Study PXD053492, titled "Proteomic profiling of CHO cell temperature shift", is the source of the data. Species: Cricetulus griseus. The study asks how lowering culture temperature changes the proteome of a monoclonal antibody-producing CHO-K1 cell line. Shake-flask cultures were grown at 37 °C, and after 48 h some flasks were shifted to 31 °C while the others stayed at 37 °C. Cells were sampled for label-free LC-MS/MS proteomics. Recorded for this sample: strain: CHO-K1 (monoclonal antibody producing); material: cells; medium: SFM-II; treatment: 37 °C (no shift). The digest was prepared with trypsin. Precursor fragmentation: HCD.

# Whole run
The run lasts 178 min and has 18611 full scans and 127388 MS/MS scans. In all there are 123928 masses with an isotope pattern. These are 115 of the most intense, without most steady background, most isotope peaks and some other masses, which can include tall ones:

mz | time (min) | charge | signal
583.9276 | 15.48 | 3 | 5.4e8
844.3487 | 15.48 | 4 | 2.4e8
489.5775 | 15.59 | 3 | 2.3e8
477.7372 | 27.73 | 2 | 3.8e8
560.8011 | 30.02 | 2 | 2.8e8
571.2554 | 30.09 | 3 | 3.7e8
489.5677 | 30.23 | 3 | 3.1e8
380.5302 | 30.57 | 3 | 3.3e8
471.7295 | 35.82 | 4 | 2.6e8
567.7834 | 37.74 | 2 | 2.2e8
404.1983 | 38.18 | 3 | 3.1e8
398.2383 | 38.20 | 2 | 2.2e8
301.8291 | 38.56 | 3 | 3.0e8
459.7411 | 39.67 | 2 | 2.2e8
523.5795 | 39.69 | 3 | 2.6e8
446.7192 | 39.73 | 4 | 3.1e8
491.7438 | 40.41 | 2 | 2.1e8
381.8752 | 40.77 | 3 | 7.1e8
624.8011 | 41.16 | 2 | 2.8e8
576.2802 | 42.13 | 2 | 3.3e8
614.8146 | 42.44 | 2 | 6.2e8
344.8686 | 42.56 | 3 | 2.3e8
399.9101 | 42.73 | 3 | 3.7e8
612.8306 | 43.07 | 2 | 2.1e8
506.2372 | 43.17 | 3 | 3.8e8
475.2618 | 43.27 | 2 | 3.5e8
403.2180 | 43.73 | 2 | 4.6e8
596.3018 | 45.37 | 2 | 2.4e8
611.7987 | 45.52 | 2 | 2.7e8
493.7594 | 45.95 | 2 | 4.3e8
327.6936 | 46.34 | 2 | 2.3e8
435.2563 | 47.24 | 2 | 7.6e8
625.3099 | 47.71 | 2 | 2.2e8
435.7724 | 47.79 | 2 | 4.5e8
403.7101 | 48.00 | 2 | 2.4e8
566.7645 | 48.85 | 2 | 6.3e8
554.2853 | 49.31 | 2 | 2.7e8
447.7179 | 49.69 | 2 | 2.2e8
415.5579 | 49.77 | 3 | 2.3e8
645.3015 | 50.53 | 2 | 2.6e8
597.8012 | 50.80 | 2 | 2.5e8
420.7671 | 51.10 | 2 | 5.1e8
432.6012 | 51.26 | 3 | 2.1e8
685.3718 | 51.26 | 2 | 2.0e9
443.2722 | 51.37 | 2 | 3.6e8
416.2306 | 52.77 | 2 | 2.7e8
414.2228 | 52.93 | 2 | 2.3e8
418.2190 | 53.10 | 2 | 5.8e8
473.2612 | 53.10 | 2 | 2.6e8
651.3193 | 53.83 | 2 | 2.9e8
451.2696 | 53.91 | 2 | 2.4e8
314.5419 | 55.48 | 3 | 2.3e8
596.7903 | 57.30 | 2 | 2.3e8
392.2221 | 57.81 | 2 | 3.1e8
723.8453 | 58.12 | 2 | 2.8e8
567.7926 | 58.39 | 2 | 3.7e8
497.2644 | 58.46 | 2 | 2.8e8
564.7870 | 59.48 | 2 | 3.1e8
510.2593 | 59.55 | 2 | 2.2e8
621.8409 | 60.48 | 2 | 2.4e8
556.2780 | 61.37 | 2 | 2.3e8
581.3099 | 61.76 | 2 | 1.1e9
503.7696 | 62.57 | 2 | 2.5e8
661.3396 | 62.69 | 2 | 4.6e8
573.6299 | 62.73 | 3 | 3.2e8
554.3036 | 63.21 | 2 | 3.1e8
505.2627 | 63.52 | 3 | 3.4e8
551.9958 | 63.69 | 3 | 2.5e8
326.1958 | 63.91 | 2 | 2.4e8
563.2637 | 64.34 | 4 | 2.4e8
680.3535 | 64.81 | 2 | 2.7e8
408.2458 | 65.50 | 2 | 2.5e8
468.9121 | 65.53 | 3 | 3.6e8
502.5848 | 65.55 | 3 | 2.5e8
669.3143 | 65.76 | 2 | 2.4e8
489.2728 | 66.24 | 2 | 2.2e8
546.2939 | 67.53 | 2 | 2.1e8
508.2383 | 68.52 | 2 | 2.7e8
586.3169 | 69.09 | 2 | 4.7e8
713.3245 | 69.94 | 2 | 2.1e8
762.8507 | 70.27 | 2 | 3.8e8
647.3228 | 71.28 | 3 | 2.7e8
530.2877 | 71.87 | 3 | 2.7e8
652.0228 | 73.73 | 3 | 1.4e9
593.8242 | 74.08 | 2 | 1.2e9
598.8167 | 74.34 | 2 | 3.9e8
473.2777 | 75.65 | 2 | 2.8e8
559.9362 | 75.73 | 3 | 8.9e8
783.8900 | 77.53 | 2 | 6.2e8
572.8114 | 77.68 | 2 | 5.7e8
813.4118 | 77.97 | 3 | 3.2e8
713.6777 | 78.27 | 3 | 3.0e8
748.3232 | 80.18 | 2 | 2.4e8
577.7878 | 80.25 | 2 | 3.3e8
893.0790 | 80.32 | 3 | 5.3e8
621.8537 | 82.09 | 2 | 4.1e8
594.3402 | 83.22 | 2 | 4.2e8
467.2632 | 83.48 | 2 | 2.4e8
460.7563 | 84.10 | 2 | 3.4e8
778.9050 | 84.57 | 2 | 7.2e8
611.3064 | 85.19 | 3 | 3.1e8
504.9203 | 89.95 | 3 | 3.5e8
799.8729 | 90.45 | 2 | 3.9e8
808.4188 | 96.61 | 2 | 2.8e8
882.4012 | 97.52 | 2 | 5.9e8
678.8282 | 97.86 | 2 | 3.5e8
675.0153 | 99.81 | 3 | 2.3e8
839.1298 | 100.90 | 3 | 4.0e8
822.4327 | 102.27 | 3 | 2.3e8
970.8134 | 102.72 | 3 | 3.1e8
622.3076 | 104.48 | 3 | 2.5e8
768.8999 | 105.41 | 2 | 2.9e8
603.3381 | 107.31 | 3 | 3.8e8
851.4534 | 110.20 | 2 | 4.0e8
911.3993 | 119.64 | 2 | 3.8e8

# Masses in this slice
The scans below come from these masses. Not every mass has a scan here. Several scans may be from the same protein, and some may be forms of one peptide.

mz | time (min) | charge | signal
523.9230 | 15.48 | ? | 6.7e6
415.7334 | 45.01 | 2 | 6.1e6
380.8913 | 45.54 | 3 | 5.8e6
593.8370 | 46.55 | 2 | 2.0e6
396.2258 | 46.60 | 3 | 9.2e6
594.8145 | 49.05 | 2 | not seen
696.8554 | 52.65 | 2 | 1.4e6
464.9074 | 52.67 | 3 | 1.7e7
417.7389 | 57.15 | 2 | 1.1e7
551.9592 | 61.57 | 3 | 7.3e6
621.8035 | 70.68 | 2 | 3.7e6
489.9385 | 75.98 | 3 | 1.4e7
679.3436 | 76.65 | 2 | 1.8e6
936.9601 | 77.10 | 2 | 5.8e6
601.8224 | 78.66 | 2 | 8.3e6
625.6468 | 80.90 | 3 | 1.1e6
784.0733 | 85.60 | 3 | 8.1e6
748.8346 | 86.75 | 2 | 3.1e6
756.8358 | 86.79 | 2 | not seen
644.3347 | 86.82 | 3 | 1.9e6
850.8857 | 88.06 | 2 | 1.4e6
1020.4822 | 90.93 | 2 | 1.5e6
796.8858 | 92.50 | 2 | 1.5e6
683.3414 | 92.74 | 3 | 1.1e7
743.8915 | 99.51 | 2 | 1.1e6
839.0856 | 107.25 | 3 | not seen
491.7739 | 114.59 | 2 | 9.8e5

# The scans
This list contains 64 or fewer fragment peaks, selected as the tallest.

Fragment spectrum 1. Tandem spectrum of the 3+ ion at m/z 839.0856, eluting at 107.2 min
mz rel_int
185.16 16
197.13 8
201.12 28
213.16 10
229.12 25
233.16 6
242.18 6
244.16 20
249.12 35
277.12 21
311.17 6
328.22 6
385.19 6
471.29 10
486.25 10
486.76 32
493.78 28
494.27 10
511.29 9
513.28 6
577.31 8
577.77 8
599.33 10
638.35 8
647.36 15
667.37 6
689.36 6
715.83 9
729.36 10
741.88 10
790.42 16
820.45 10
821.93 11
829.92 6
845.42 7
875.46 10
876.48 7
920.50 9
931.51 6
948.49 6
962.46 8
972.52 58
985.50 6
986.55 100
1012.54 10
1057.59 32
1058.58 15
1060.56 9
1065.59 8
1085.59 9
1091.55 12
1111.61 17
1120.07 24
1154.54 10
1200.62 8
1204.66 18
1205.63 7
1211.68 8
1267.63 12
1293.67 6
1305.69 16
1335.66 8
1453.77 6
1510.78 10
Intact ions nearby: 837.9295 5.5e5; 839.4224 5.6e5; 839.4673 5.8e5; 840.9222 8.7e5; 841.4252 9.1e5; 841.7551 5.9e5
Likeliest peptide: FEGPDMSLKGPGVDLPSVNLSMPK
Match probability: 90%
Fragment ions:
244.16  y2
249.12  a2
277.12  b2
311.17  GPGV internal
486.76  y9^2
511.29  PSVNL internal
689.36  y6
715.83  b14^2
875.46  y8
876.48  y17^2
962.46  b19-17^2
972.52  y9
1085.59  y10
1091.55  y21^2
1120.07  y22^2
1200.62  y11
1453.77  y14
1510.78  y15

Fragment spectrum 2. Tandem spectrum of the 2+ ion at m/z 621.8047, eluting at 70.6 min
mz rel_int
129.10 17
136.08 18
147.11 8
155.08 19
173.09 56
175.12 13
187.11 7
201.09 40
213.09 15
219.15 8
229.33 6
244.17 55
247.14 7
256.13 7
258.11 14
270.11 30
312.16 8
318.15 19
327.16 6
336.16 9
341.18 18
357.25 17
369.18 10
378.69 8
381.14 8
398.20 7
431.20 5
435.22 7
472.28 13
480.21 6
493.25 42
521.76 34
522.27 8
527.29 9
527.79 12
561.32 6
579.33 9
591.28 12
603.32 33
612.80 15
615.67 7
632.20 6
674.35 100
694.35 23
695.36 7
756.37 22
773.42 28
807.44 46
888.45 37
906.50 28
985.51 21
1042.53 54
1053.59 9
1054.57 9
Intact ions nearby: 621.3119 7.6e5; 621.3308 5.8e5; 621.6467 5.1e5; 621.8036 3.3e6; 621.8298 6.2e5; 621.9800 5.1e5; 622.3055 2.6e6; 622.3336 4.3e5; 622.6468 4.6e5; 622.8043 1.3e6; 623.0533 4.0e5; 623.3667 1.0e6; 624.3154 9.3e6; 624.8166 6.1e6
Likeliest peptide: AEGPDVAMDLPK
Match probability: 99%
Fragment ions:
129.10  y1-18
147.11  y1
155.08  GP internal
173.09  a2
201.09  b2
213.09  PD internal
244.17  y2
258.11  b3
270.11  GPD internal
312.16  PDV internal
357.25  y3
369.18  GPDV internal
431.20  AMDL internal
472.28  y4
493.25  y9^2
521.76  y10^2
603.32  y5
612.80  p-18^2
674.35  y6
773.42  y7
888.45  y8
985.51  y9
1042.53  y10
Probable co-eluting peptide: STFVLDEFKR (2+, m/z 621.33): y1 175.12, b3 336.16, y4 579.33, y5 694.35, y6 807.44, y7 906.50

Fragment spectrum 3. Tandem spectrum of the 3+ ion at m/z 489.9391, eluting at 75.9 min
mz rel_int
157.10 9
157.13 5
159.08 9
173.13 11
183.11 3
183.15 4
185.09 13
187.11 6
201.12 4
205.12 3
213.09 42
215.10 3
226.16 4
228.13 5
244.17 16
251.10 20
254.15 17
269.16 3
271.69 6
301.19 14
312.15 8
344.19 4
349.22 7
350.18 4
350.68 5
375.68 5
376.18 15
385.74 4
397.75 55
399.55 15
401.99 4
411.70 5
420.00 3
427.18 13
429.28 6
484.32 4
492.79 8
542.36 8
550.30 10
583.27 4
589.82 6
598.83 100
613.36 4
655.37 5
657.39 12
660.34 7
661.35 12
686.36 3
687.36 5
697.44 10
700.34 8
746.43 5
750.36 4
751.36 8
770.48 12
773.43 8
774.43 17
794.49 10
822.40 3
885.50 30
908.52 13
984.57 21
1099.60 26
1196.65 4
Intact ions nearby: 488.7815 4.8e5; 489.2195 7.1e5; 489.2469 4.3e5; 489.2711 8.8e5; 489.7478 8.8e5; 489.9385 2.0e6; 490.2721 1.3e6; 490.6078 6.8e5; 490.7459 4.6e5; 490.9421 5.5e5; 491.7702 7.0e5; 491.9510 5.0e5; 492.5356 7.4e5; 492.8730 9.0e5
Likeliest peptide: ASLPDVDLDLKGPK
Match probability: 99%
Fragment ions:
159.08  b2
173.13  SL-28 internal
183.11  SL-18 internal
185.09  PD-28 internal
187.11  DV-28 internal
201.12  SL internal
213.09  PD internal
215.10  DV internal
226.16  y2-18
244.17  y2
254.15  b3-18
271.69  y5^2
301.19  y3
312.15  PDV internal
385.74  y7^2
399.55  y11^3
427.18  PDVD internal
429.28  y4
492.79  y9^2
542.36  y5
550.30  y10^2
589.82  y11-18^2
598.83  y11^2
655.37  y12^2
657.39  y6
661.35  b13^2
770.48  y7
885.50  y8
984.57  y9
1099.60  y10
1196.65  y11

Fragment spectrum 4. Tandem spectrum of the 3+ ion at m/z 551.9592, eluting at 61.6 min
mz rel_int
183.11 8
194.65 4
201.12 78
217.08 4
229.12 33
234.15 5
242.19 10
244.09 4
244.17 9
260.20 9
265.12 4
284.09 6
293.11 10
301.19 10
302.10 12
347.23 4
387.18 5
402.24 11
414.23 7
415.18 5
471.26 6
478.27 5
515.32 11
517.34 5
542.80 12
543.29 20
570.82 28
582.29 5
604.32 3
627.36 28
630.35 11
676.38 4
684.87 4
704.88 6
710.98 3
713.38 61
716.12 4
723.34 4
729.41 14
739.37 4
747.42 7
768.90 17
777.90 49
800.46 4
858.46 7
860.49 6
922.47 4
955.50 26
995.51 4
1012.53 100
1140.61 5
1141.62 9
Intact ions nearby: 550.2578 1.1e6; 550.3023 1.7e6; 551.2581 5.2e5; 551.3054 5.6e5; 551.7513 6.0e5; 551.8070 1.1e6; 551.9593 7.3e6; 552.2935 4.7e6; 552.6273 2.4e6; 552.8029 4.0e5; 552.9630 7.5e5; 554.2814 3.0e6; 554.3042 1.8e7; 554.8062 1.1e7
Likeliest peptide: VEGDLKGPEVDITGPK
Match probability: 99%
Fragment ions:
201.12  a2
229.12  b2
242.19  LK internal
244.17  y2
284.09  EGD-18 internal
301.19  y3
302.10  EGD internal
402.24  y4
414.23  GDLK internal
415.18  EGDL internal
478.27  y9^2
515.32  y5
570.82  y11^2
627.36  y12^2
630.35  y6
684.87  y13^2
704.88  y14-17^2
713.38  y14^2
729.41  y7
768.90  y15-18^2
777.90  y15^2
858.46  y8
955.50  y9
995.51  y10-17
1012.53  y10
1140.61  y11

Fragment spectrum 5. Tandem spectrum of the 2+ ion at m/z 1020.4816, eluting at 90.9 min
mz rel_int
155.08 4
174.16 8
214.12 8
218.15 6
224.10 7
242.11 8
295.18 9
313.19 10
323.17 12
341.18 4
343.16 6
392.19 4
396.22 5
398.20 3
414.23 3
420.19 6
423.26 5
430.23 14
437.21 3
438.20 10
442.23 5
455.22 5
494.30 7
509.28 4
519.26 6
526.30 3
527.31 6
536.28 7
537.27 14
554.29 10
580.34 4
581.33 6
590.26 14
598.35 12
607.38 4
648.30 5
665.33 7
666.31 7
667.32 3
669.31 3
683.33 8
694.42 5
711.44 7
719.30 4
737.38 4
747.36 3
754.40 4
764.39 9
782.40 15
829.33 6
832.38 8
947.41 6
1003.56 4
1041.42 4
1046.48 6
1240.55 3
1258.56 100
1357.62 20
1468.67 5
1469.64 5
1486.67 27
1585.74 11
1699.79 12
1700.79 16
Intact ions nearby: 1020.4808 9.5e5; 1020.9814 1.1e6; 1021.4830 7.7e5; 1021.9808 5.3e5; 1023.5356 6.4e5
Likeliest peptide: GPSVNVEVPDVDLEC(+57.02)PDAK
Match probability: 99%
Fragment ions:
155.08  b2
214.12  a3
218.15  y2
224.10  b3-18
242.11  b3
313.19  a4
323.17  b4-18
341.18  b4
343.16  NVE internal
398.20  PSVN internal
430.23  y4
437.21  b5-18
438.20  b5-17
442.23  VNVE internal
455.22  b5
526.30  a6
536.28  b6-18
537.27  b6-17
554.29  b6
590.26  y5
665.33  b7-18
666.31  b7-17
669.31  PDVDLE internal
683.33  b7
719.30  y6
764.39  b8-18
782.40  b8
832.38  y7
947.41  y8
1046.48  y9
1240.55  y11-18
1258.56  y11
1357.62  y12
1468.67  y13-18
1469.64  y13-17
1486.67  y13
1585.74  y14
1699.79  y15
1700.79  y15 13C

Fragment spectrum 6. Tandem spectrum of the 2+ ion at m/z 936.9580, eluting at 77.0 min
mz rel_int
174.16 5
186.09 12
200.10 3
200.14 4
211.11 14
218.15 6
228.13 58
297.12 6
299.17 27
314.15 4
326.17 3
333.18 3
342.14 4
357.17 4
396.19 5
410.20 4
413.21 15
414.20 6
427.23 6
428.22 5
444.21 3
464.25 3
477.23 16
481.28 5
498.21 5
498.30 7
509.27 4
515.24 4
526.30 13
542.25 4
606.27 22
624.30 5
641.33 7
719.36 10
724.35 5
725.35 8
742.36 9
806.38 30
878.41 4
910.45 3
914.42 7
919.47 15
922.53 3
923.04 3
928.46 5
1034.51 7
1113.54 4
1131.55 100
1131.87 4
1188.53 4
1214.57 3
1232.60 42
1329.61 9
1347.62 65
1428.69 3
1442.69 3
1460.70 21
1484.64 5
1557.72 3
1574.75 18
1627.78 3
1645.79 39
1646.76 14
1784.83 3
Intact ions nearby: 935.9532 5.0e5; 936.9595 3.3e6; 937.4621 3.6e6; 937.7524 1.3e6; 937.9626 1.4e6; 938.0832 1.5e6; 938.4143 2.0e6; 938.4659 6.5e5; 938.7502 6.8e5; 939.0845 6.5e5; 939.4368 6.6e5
Likeliest peptide: VQANLDTPDISIEGSDAK
Match probability: 99%
Fragment ions:
186.09  AN internal
200.10  QA internal
200.14  a2
211.11  b2-17
218.15  y2
228.13  b2
299.17  b3
314.15  QAN internal
326.17  PDI internal
333.18  y3
396.19  b4-17
413.21  b4
414.20  ANLD internal
427.23  QANL internal
444.21  NLDT internal
477.23  y5
498.30  a5
509.27  b5-17
526.30  b5
606.27  y6
624.30  b6-17
641.33  b6
719.36  y7
725.35  b7-17
742.36  b7
806.38  y8
878.41  y17-18^2
919.47  y9
928.46  p-17^2
1034.51  y10
1113.54  y11-18
1131.55  y11
1232.60  y12
1329.61  y13-18
1347.62  y13
1442.69  y14-18
1460.70  y14
1557.72  y15-17
1574.75  y15
1627.78  y16-18
1645.79  y16

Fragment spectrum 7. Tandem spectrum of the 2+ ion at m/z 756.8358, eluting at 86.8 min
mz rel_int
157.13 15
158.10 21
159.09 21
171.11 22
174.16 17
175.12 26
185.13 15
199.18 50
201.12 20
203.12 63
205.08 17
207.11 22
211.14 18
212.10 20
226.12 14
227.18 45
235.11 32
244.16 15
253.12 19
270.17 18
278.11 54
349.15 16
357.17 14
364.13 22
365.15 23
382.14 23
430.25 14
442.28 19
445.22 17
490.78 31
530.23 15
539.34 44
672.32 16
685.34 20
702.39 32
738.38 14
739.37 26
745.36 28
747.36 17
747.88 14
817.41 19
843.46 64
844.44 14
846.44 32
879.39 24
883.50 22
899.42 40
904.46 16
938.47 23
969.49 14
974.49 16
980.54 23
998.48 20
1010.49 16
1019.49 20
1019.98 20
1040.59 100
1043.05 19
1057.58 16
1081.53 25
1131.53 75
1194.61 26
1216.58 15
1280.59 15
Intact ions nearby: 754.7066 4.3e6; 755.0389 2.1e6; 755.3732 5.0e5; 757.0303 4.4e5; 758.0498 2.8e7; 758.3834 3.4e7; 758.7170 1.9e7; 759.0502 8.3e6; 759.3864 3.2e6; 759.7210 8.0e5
Likeliest peptide: none found

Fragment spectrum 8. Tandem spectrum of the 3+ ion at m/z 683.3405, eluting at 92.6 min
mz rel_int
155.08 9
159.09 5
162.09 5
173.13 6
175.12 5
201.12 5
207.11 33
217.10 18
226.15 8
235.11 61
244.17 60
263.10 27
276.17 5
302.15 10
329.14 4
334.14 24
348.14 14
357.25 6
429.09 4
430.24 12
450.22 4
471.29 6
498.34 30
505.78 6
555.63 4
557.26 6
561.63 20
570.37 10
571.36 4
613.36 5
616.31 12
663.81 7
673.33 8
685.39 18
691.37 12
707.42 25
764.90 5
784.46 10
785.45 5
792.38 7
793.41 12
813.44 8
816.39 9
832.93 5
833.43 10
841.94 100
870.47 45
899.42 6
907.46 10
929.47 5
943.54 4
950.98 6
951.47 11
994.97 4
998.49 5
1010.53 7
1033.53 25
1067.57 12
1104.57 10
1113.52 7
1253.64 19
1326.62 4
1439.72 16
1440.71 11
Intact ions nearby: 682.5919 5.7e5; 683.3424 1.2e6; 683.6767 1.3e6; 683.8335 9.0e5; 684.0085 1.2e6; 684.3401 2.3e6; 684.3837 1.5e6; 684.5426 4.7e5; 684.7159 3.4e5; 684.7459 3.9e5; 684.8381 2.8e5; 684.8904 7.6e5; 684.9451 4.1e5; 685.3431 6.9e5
Likeliest peptide: FSMPGFKGEGPEVDVNLPK
Match probability: 99%
Fragment ions:
155.08  PG internal
207.11  a2
217.10  b2-18
226.15  y2-18
235.11  b2
244.17  y2
276.17  FK internal
302.15  PGF internal
329.14  DVN internal
348.14  b3-18
357.25  y3
430.24  PGFK internal
471.29  y4
505.78  y9^2
561.63  y16^3
570.37  y5
616.31  PGFKGE internal
673.33  b13-18^2
685.39  y6
691.37  y13^2
764.90  y14^2
784.46  y7
793.41  y15^2
832.93  y16-18^2
833.43  y16-17^2
841.94  y16^2
907.46  y17^2
950.98  y18^2
951.47  b18^2
1010.53  y9
1067.57  y10
1253.64  y12
Probable co-eluting peptide: DFAYGEADPLIR (2+, m/z 683.83): y1 175.12, b2 263.10, b3 334.14, y4 498.34, y5 613.36, y7 813.44, y8 870.47, y9 1033.53, y10 1104.57

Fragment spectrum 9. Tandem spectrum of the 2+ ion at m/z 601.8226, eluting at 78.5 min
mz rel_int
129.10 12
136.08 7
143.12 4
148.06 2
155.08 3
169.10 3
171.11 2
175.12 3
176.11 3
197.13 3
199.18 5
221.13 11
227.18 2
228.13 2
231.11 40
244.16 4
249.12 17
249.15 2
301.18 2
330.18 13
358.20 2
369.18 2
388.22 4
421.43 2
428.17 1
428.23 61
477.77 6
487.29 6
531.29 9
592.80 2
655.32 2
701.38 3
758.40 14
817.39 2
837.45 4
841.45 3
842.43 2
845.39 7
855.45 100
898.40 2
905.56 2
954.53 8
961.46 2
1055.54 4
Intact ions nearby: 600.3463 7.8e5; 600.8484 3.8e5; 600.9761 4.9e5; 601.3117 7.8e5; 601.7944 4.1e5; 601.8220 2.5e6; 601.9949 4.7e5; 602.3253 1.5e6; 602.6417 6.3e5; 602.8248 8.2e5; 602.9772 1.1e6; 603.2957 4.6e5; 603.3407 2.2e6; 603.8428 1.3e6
Likeliest peptide: FTVPGVDVSGPK
Match probability: 99%
Fragment ions:
129.10  y1-18
155.08  PG internal
197.13  VP internal
221.13  a2
231.11  b2-18
244.16  y2
249.12  b2
301.18  y3
330.18  b3-18
388.22  y4
428.23  y9^2
477.77  y10^2
487.29  y5
701.38  y7
758.40  y8
837.45  y9-18
855.45  y9
954.53  y10

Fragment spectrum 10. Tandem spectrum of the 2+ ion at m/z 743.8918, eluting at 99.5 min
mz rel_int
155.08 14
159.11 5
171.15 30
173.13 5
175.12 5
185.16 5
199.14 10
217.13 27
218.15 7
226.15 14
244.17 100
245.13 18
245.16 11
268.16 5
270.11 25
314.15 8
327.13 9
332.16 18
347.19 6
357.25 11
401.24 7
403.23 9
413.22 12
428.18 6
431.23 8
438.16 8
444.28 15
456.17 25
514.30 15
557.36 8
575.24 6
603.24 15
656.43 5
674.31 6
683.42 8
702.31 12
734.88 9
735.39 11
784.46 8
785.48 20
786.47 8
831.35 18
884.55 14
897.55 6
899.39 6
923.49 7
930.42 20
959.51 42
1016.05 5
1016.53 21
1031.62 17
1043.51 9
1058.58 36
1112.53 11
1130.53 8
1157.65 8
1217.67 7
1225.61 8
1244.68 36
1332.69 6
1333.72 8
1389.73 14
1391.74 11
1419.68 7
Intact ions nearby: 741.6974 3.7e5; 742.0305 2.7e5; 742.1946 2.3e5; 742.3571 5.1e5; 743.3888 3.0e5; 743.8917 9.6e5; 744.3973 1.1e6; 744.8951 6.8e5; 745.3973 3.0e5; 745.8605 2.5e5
Likeliest peptide: PGDGEFVEVISLPK
Match probability: 90%
Fragment ions:
155.08  b2
226.15  y2-18
244.17  y2
270.11  b3
327.13  b4
357.25  y3
428.18  a5
438.16  b5-18
444.28  y4
456.17  b5
557.36  y5
575.24  a6
603.24  b6
656.43  y6
674.31  a7
702.31  b7
734.88  p-18^2
735.39  p-17^2
785.48  y7
831.35  b8
884.55  y8
930.42  b9
1031.62  y9
1043.51  b10
1112.53  b11-18
1130.53  b11
1217.67  y11
1225.61  b12-18
1332.69  y12
1389.73  y13

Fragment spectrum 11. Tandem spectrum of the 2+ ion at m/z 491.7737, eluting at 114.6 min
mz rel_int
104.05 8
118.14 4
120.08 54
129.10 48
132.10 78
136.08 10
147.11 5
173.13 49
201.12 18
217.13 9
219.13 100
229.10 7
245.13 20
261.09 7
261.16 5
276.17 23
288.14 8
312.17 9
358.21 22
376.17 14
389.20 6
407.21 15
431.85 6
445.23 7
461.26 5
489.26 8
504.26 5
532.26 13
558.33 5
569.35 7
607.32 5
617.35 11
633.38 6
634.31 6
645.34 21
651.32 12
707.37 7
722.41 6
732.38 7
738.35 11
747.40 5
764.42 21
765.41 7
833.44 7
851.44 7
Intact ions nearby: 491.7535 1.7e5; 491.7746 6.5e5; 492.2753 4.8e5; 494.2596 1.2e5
Likeliest peptide: FKMPFLSI
Match probability: 99%
Fragment ions:
104.05  imm(M)
120.08  imm(F)
132.10  y1
201.12  y2-18
217.13  PF-28 internal
219.13  y2
229.10  MP internal
245.13  PF internal
261.16  FL internal
276.17  b2
358.21  PFL internal
376.17  MPF internal
389.20  b3-18
407.21  b3
504.26  b4
558.33  y5-18
634.31  b5-17
651.32  b5
707.37  y6
747.40  b6-17
764.42  b6
833.44  b7-18
851.44  b7

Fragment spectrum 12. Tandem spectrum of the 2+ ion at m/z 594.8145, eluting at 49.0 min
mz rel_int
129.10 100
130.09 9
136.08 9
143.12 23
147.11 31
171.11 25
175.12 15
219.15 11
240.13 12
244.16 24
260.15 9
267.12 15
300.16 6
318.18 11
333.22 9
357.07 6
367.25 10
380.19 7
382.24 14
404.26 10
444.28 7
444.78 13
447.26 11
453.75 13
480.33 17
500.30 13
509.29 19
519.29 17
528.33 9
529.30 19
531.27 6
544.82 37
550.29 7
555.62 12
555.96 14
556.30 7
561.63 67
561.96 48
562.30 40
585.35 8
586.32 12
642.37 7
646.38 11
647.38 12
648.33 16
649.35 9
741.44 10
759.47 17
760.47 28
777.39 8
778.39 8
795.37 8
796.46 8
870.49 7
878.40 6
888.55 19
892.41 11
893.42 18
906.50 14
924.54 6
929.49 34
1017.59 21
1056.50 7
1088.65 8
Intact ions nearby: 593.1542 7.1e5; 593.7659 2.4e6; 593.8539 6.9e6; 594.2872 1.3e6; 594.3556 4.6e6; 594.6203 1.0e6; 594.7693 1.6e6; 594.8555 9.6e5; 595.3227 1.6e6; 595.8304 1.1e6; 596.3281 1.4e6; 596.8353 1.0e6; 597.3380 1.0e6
Likeliest peptide: MKGDVDVSLPK
Match probability: 90%
Fragment ions:
129.10  y1-18
130.09  y1-17
147.11  y1
244.16  y2
260.15  b2
444.28  y4
529.30  y10^2
929.49  y9

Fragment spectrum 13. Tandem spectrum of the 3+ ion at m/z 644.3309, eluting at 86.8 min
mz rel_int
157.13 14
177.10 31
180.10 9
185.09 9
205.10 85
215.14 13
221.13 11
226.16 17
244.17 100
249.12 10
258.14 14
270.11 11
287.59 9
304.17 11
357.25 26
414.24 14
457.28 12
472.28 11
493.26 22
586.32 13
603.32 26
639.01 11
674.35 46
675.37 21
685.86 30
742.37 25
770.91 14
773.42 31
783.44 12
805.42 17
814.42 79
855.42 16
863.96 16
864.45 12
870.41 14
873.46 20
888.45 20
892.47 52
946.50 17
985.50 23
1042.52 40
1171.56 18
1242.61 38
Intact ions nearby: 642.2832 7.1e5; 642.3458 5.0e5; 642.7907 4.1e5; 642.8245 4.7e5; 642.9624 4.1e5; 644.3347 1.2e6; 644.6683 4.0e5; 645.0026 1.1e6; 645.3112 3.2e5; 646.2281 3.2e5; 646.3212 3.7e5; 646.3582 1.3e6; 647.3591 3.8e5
Compared with scan 2, this peptide measures about 688.38 Da heavier. The peaks in common include scan 2's y4, y5, y6, y7, y8, y9, y9^2 and y10. Shifted by that mass: that scan's b3 to 946.50 (b10 here).
Likeliest peptide: FGVSGLKAEGPDVAMDLPK
Match probability: 99%
Fragment ions:
177.10  a2
205.10  b2
226.16  y2-18
244.17  y2
258.14  SGL internal
270.11  GPD internal
304.17  b3
357.25  y3
472.28  y4
493.26  y9^2
603.32  y5
674.35  y6
685.86  y13^2
770.91  y15^2
773.42  y7
805.42  y16-18^2
814.42  y16^2
863.96  y17^2
888.45  y8
892.47  y18^2
946.50  b10
985.50  y9
1042.52  y10
1171.56  y11
1242.61  y12

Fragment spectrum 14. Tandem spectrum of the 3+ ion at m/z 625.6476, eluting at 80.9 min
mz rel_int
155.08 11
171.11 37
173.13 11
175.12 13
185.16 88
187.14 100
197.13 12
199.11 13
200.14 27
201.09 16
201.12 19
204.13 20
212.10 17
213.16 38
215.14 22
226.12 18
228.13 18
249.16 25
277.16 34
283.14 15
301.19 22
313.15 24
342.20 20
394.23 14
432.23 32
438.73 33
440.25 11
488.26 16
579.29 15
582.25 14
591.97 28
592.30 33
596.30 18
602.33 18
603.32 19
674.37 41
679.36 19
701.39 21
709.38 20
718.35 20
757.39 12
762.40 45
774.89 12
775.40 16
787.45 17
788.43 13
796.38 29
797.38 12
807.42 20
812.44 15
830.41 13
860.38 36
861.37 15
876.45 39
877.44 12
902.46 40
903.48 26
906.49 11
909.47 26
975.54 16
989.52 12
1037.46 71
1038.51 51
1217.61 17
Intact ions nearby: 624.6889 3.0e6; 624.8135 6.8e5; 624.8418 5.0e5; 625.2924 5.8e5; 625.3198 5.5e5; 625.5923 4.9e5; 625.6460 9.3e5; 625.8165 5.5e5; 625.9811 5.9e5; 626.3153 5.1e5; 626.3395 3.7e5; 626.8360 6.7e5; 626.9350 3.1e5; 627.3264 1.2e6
Likeliest peptide: TPQISMSDIDLNMKGPK
Match probability: 99%
Fragment ions:
171.11  a2
199.11  b2
301.19  y3
394.23  y7^2
440.25  b4
591.97  y16^3
592.30  y16^3 13C
674.37  y6
718.35  y13^2
774.89  y14^2
775.40  y14^2 13C
787.45  y7
830.41  y15-17^2
860.38  b8
902.46  y8
1217.61  y11

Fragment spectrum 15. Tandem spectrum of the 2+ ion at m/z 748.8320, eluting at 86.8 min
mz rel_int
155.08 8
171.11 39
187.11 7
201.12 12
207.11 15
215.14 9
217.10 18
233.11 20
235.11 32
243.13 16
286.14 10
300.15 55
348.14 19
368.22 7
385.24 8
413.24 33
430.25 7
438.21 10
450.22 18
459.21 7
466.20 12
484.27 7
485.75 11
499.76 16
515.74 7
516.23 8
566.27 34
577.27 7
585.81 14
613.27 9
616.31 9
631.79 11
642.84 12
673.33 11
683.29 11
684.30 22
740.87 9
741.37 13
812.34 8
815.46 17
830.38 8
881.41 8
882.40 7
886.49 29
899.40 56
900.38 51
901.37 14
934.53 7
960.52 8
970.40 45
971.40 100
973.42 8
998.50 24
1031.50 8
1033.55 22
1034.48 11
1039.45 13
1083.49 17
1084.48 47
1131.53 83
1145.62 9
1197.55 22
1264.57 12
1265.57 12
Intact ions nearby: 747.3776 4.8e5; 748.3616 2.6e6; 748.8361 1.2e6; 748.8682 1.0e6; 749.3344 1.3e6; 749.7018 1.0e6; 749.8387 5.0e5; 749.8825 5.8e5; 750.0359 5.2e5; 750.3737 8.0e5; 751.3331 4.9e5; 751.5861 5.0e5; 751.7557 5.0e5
Relative to scan 8, the neutral mass is about 551.35 Da lighter. Shared peaks include scan 8's b2. Moved by the same mass, divided by the ion's charge: that scan's y7 to 233.11 (y2 here), y16^2 to 566.27 (y11^2 here), y17^2 to 631.79 (y12^2 here).
Likeliest peptide: FSMPGFKGEGPEVD
Match probability: 90%
Fragment ions:
207.11  a2
217.10  b2-18
233.11  y2
235.11  b2
348.14  b3-18
430.25  PGFK internal
459.21  y4
516.23  y5
566.27  y11^2
616.31  PGFKGE internal
631.79  y12^2
673.33  b13-18^2
830.38  y8
1034.48  y10
1131.53  y11
1264.57  b12

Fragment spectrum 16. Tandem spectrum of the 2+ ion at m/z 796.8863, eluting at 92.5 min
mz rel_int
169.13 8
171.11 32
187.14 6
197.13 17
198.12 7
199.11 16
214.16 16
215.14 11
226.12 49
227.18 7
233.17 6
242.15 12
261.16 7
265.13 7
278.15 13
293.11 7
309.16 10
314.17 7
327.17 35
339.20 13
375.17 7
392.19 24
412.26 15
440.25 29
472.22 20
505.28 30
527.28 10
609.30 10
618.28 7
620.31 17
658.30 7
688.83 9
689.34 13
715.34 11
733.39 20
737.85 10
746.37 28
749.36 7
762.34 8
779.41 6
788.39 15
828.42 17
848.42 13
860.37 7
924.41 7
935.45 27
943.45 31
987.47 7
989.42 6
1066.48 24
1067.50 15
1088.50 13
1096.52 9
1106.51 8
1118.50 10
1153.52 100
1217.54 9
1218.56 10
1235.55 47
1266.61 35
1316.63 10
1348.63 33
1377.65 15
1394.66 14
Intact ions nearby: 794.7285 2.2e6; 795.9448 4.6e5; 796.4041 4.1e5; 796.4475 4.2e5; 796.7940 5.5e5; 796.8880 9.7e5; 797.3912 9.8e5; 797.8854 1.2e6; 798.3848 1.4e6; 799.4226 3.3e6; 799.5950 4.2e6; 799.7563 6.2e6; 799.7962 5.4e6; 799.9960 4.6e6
Against scan 14, the neutral mass is about 282.16 Da lighter. Recurring here: that scan's b2, b4 and b8. Shifted by that mass: that scan's y7 to 505.28 (y4 here), y8 to 620.31 (y5 here), y11 to 935.45 (y8 here).
Likeliest peptide: TPQISMSDIDLNMK
Match probability: 99%
Fragment ions:
171.11  a2
198.12  PQ-28 internal
199.11  b2
214.16  QI-28 internal
226.12  PQ internal
242.15  QI internal
278.15  y2
309.16  b3-18
327.17  b3
339.20  PQI internal
375.17  y3-17
392.19  y3
412.26  a4
440.25  b4
505.28  y4
527.28  b5
620.31  y5
688.83  y12-18^2
689.34  y12-18^2 13C
733.39  y6
737.85  y13-17^2
746.37  y13^2
788.39  p-17^2
848.42  y7
860.37  b8
935.45  y8
1066.48  y9
1088.50  b10
1153.52  y10
1266.61  y11
1377.65  y12-17
1394.66  y12

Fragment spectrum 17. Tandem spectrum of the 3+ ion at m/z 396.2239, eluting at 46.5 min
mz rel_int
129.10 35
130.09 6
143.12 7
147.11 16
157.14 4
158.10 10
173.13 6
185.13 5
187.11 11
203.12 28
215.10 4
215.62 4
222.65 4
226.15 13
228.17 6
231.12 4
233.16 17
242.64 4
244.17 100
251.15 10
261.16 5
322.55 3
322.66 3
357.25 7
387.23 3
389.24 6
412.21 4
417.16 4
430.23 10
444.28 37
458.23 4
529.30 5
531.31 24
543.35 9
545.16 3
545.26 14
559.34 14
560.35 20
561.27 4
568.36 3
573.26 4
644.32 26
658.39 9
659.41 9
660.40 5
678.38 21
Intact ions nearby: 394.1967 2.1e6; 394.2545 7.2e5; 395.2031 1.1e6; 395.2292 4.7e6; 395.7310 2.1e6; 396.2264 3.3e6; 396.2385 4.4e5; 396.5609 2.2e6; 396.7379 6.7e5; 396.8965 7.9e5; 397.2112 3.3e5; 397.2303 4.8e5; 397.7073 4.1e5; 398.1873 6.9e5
Likeliest peptide: VKSDVDVSLPK
Match probability: 90%
Fragment ions:
129.10  y1-18
130.09  y1-17
147.11  y1
187.11  VS internal
215.10  DV internal
215.62  b4^2
222.65  y4^2
226.15  y2-18
228.17  b2
244.17  y2
322.66  b6^2
357.25  y3
412.21  b4-18
417.16  SDVD internal
430.23  b4
444.28  y4
529.30  b5
543.35  y5
644.32  b6
658.39  y6

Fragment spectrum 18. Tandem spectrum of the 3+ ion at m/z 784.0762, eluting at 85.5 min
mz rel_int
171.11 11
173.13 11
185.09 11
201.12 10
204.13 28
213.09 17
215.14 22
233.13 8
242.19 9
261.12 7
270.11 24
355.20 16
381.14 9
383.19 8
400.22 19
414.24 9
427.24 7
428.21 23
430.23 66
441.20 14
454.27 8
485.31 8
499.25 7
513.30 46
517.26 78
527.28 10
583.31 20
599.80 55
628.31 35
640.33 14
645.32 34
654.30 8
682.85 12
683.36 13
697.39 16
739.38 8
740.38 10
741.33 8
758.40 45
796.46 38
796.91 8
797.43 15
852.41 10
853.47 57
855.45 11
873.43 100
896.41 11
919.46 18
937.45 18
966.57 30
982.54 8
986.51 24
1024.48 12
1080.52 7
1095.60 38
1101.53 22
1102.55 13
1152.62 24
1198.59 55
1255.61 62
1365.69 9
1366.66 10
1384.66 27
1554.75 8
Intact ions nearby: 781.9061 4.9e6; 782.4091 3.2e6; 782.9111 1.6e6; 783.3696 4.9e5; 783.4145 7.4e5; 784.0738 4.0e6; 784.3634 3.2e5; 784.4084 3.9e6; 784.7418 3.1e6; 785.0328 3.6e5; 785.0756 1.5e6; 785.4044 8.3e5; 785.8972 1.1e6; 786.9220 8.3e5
Likeliest peptide: IKGDVPSVGLEGPDIDLQSPEGK
Match probability: 99%
Fragment ions:
171.11  GL internal
185.09  PS internal
204.13  y2
213.09  PD internal
242.19  b2
270.11  GPD internal
383.19  GPDI internal
400.22  KGDV internal
414.24  b4
427.24  b9^2
428.21  y8-18^2
430.23  y4
441.20  PDID internal
454.27  PSVGL internal
485.31  a5
499.25  y5-18
513.30  b5
517.26  y5
583.31  PSVGLE internal
599.80  y11^2
628.31  y12^2
645.32  y6
682.85  b14^2
683.36  b14^2 13C
697.39  b7
758.40  y7
796.46  b8
796.91  b16^2
853.47  b9
873.43  y8
919.46  y18^2
986.51  y9
1095.60  b11
1101.53  y10
1102.55  b22^2
1152.62  b12
1198.59  y11
1255.61  y12
1384.66  y13
1554.75  y15

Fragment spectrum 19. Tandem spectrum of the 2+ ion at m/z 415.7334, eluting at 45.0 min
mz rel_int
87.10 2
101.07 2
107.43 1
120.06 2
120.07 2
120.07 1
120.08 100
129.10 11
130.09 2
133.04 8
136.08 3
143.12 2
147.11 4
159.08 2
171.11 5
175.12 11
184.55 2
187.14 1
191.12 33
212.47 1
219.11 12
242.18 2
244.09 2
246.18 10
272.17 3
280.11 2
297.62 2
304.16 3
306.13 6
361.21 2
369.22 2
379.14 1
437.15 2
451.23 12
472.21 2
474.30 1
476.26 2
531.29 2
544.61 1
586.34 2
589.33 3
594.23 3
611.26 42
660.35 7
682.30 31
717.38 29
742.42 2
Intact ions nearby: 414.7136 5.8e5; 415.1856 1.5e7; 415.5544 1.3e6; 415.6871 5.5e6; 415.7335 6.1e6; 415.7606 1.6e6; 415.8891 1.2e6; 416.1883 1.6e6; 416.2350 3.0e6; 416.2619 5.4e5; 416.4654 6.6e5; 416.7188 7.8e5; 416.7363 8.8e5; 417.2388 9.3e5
Likeliest peptide: LGGELDVK
Match probability: 99%
Fragment ions:
129.10  y1-18
130.09  y1-17
143.12  a2
147.11  y1
171.11  b2
246.18  y2
361.21  y3
474.30  y4
660.35  y6
717.38  y7

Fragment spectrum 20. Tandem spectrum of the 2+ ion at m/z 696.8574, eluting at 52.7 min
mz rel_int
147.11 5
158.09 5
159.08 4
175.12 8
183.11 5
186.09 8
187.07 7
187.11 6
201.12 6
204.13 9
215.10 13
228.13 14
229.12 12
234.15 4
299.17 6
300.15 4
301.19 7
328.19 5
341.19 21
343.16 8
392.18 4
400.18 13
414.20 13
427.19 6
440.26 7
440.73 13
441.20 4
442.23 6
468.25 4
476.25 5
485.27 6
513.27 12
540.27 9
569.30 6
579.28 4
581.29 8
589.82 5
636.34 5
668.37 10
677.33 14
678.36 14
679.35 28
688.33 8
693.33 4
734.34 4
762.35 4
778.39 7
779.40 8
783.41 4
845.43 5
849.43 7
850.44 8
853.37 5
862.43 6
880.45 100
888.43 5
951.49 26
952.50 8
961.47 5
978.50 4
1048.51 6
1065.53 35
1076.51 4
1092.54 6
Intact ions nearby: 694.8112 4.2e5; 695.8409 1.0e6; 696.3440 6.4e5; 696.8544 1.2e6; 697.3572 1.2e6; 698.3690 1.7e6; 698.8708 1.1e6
Likeliest peptide: VDINAPDVEVHGK
Match probability: 99%
Fragment ions:
147.11  y1
158.09  NA-28 internal
186.09  NA internal
187.11  a2
201.12  DI-28 internal
204.13  y2
215.10  b2
228.13  IN internal
229.12  DI internal
299.17  INA internal
328.19  b3
341.19  y3
343.16  DIN internal
414.20  DINA internal
440.26  y4
440.73  y8^2
442.23  b4
476.25  y9^2
485.27  a5
513.27  b5
569.30  y5
581.29  y11-17^2
589.82  y11^2
668.37  y6
677.33  PDVEVH internal
783.41  y7
880.45  y8
951.49  y9
1048.51  y10-17
1065.53  y10

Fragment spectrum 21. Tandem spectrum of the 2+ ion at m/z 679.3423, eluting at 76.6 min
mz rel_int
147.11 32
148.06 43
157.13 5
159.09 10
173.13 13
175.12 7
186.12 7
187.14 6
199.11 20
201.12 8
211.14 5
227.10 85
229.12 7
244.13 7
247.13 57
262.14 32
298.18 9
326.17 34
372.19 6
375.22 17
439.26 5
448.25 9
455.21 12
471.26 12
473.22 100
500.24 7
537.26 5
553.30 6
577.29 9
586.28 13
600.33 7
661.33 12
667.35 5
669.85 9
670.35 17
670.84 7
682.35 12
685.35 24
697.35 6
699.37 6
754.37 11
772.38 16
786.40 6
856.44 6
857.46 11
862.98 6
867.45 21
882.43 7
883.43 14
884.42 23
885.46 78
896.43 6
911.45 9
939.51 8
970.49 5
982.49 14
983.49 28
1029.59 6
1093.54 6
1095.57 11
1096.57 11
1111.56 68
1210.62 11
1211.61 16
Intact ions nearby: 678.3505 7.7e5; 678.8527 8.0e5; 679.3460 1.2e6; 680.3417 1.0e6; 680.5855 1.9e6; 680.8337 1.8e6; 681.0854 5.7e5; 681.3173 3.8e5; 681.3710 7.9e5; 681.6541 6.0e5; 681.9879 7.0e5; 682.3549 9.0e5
Likeliest peptide: GKADVDVSLPEVE
Match probability: 99%
Fragment ions:
148.06  y1
173.13  SL-28 internal
186.12  b2
199.11  PE-28 internal
201.12  SL internal
211.14  LP internal
227.10  PE internal
229.12  y2-18
247.13  y2
298.18  SLP internal
326.17  PEV internal
372.19  b4
455.21  y4-18
471.26  b5
473.22  y4
586.28  b6
685.35  b7
754.37  b8-18
772.38  b8
857.46  a9
867.45  b9-18
885.46  b9
1093.54  b11-18
1111.56  b11
1210.62  b12

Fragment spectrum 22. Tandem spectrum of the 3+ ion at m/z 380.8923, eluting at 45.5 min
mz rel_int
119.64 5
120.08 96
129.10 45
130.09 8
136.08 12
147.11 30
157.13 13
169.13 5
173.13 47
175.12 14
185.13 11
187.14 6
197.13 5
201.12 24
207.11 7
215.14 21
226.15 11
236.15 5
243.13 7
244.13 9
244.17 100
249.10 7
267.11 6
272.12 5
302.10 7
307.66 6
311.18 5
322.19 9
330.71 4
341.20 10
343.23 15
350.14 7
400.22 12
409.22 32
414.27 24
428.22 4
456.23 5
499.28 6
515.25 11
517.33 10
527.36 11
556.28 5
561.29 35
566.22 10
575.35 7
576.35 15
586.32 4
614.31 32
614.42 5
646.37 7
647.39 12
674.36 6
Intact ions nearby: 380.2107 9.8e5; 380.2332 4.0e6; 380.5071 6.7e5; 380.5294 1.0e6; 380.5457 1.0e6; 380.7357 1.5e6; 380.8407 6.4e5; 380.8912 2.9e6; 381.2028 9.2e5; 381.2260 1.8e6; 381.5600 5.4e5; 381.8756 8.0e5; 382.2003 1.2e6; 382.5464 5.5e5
Likeliest peptide: VKGDVDLAVPK
Match probability: 99%
Fragment ions:
129.10  y1-18
130.09  y1-17
147.11  y1
226.15  y2-18
244.17  y2
272.12  GDV internal
307.66  b6^2
343.23  y3
400.22  b4
414.27  y4
499.28  b5
527.36  y5
586.32  a6
614.31  b6

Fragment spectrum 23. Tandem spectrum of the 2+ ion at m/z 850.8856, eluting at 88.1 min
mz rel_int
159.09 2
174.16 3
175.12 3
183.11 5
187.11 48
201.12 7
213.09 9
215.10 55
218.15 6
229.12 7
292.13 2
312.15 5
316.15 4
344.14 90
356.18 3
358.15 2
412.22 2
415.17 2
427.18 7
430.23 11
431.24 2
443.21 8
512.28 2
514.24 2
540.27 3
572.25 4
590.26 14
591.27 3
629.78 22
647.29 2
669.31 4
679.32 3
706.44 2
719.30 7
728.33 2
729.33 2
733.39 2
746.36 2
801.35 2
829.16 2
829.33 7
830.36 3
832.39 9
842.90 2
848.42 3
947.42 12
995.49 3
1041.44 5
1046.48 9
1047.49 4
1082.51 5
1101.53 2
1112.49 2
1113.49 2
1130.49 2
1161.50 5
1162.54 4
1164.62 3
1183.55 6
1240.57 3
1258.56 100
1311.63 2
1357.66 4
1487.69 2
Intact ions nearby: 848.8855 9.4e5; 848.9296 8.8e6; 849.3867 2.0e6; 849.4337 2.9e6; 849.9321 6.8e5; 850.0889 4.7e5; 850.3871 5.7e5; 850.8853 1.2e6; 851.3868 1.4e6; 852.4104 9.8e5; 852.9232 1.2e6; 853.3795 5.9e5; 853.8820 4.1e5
Likeliest peptide: DVEVPDVDLEC(+57.02)PDAK
Match probability: 99%
Fragment ions:
187.11  a2
201.12  y2-17
213.09  PD internal
215.10  b2
218.15  y2
229.12  VE internal
312.15  VPD internal
316.15  a3
344.14  b3
412.22  y4-18
427.18  PDVD internal
430.23  y4
443.21  b4
540.27  b5
572.25  y5-18
590.26  y5
629.78  y11^2
679.32  y12^2
719.30  y6
832.39  y7
947.42  y8
1046.48  y9
1161.50  y10
1258.56  y11

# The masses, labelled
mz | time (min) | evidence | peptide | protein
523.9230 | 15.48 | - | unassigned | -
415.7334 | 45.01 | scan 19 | LGGELDVK | Ahnak
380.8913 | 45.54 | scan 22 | VKGDVDLAVPK | Ahnak
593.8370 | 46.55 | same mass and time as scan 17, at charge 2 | VKSDVDVSLPK | Ahnak
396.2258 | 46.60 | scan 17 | VKSDVDVSLPK | Ahnak
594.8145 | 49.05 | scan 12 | MKGDVDVSLPK | Ahnak
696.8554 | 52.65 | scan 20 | VDINAPDVEVHGK | Ahnak
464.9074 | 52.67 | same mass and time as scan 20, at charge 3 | VDINAPDVEVHGK | Ahnak
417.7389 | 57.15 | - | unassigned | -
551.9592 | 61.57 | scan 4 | VEGDLKGPEVDITGPK | Ahnak
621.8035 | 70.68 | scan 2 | AEGPDVAMDLPK | Ahnak
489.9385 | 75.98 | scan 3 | ASLPDVDLDLKGPK | Ahnak
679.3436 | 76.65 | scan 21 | GKADVDVSLPEVE | Ahnak
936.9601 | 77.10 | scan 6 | VQANLDTPDISIEGSDAK | Ahnak
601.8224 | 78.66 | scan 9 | FTVPGVDVSGPK | Ahnak
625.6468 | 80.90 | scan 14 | TPQISMSDIDLNMKGPK | Ahnak
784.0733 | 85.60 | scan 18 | IKGDVPSVGLEGPDIDLQSPEGK | Ahnak
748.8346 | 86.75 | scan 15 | FSMPGFKGEGPEVD | Ahnak
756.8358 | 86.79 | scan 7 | unassigned | -
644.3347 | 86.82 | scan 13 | FGVSGLKAEGPDVAMDLPK | Ahnak
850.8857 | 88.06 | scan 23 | DVEVPDVDLEC(+57.02)PDAK | Ahnak
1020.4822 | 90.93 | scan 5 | GPSVNVEVPDVDLEC(+57.02)PDAK | Ahnak
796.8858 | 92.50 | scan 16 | TPQISMSDIDLNMK | Ahnak
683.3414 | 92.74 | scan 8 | FSMPGFKGEGPEVDVNLPK | Ahnak
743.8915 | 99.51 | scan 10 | PGDGEFVEVISLPK | -
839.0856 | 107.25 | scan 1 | FEGPDMSLKGPGVDLPSVNLSMPK | Ahnak
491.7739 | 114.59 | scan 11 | FKMPFLSI | Ahnak

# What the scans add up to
- Scans 1, 2, 3, 4, 5, 6, 8, 9, 11, 12, 13, 14, 15, 16, 17, 18, 19, 20, 21, 22 and 23: 21 peptides of Neuroblast differentiation-associated protein AHNAK isoform X20 (Ahnak, A0A9J7GVT0). These scans cover residues 1067-1080, 1262-1280, 1463-1475, 1717-1727, 1947-1961, 2010-2028, 2531-2546, 2594-2604, 3200-3212, 3218-3225, 3297-3315, 4154-4164, 4197-4213, 4616-4623, 4823-4834, 4844-4861, 4888-4910 and 4953-4976 of its 5551 residues.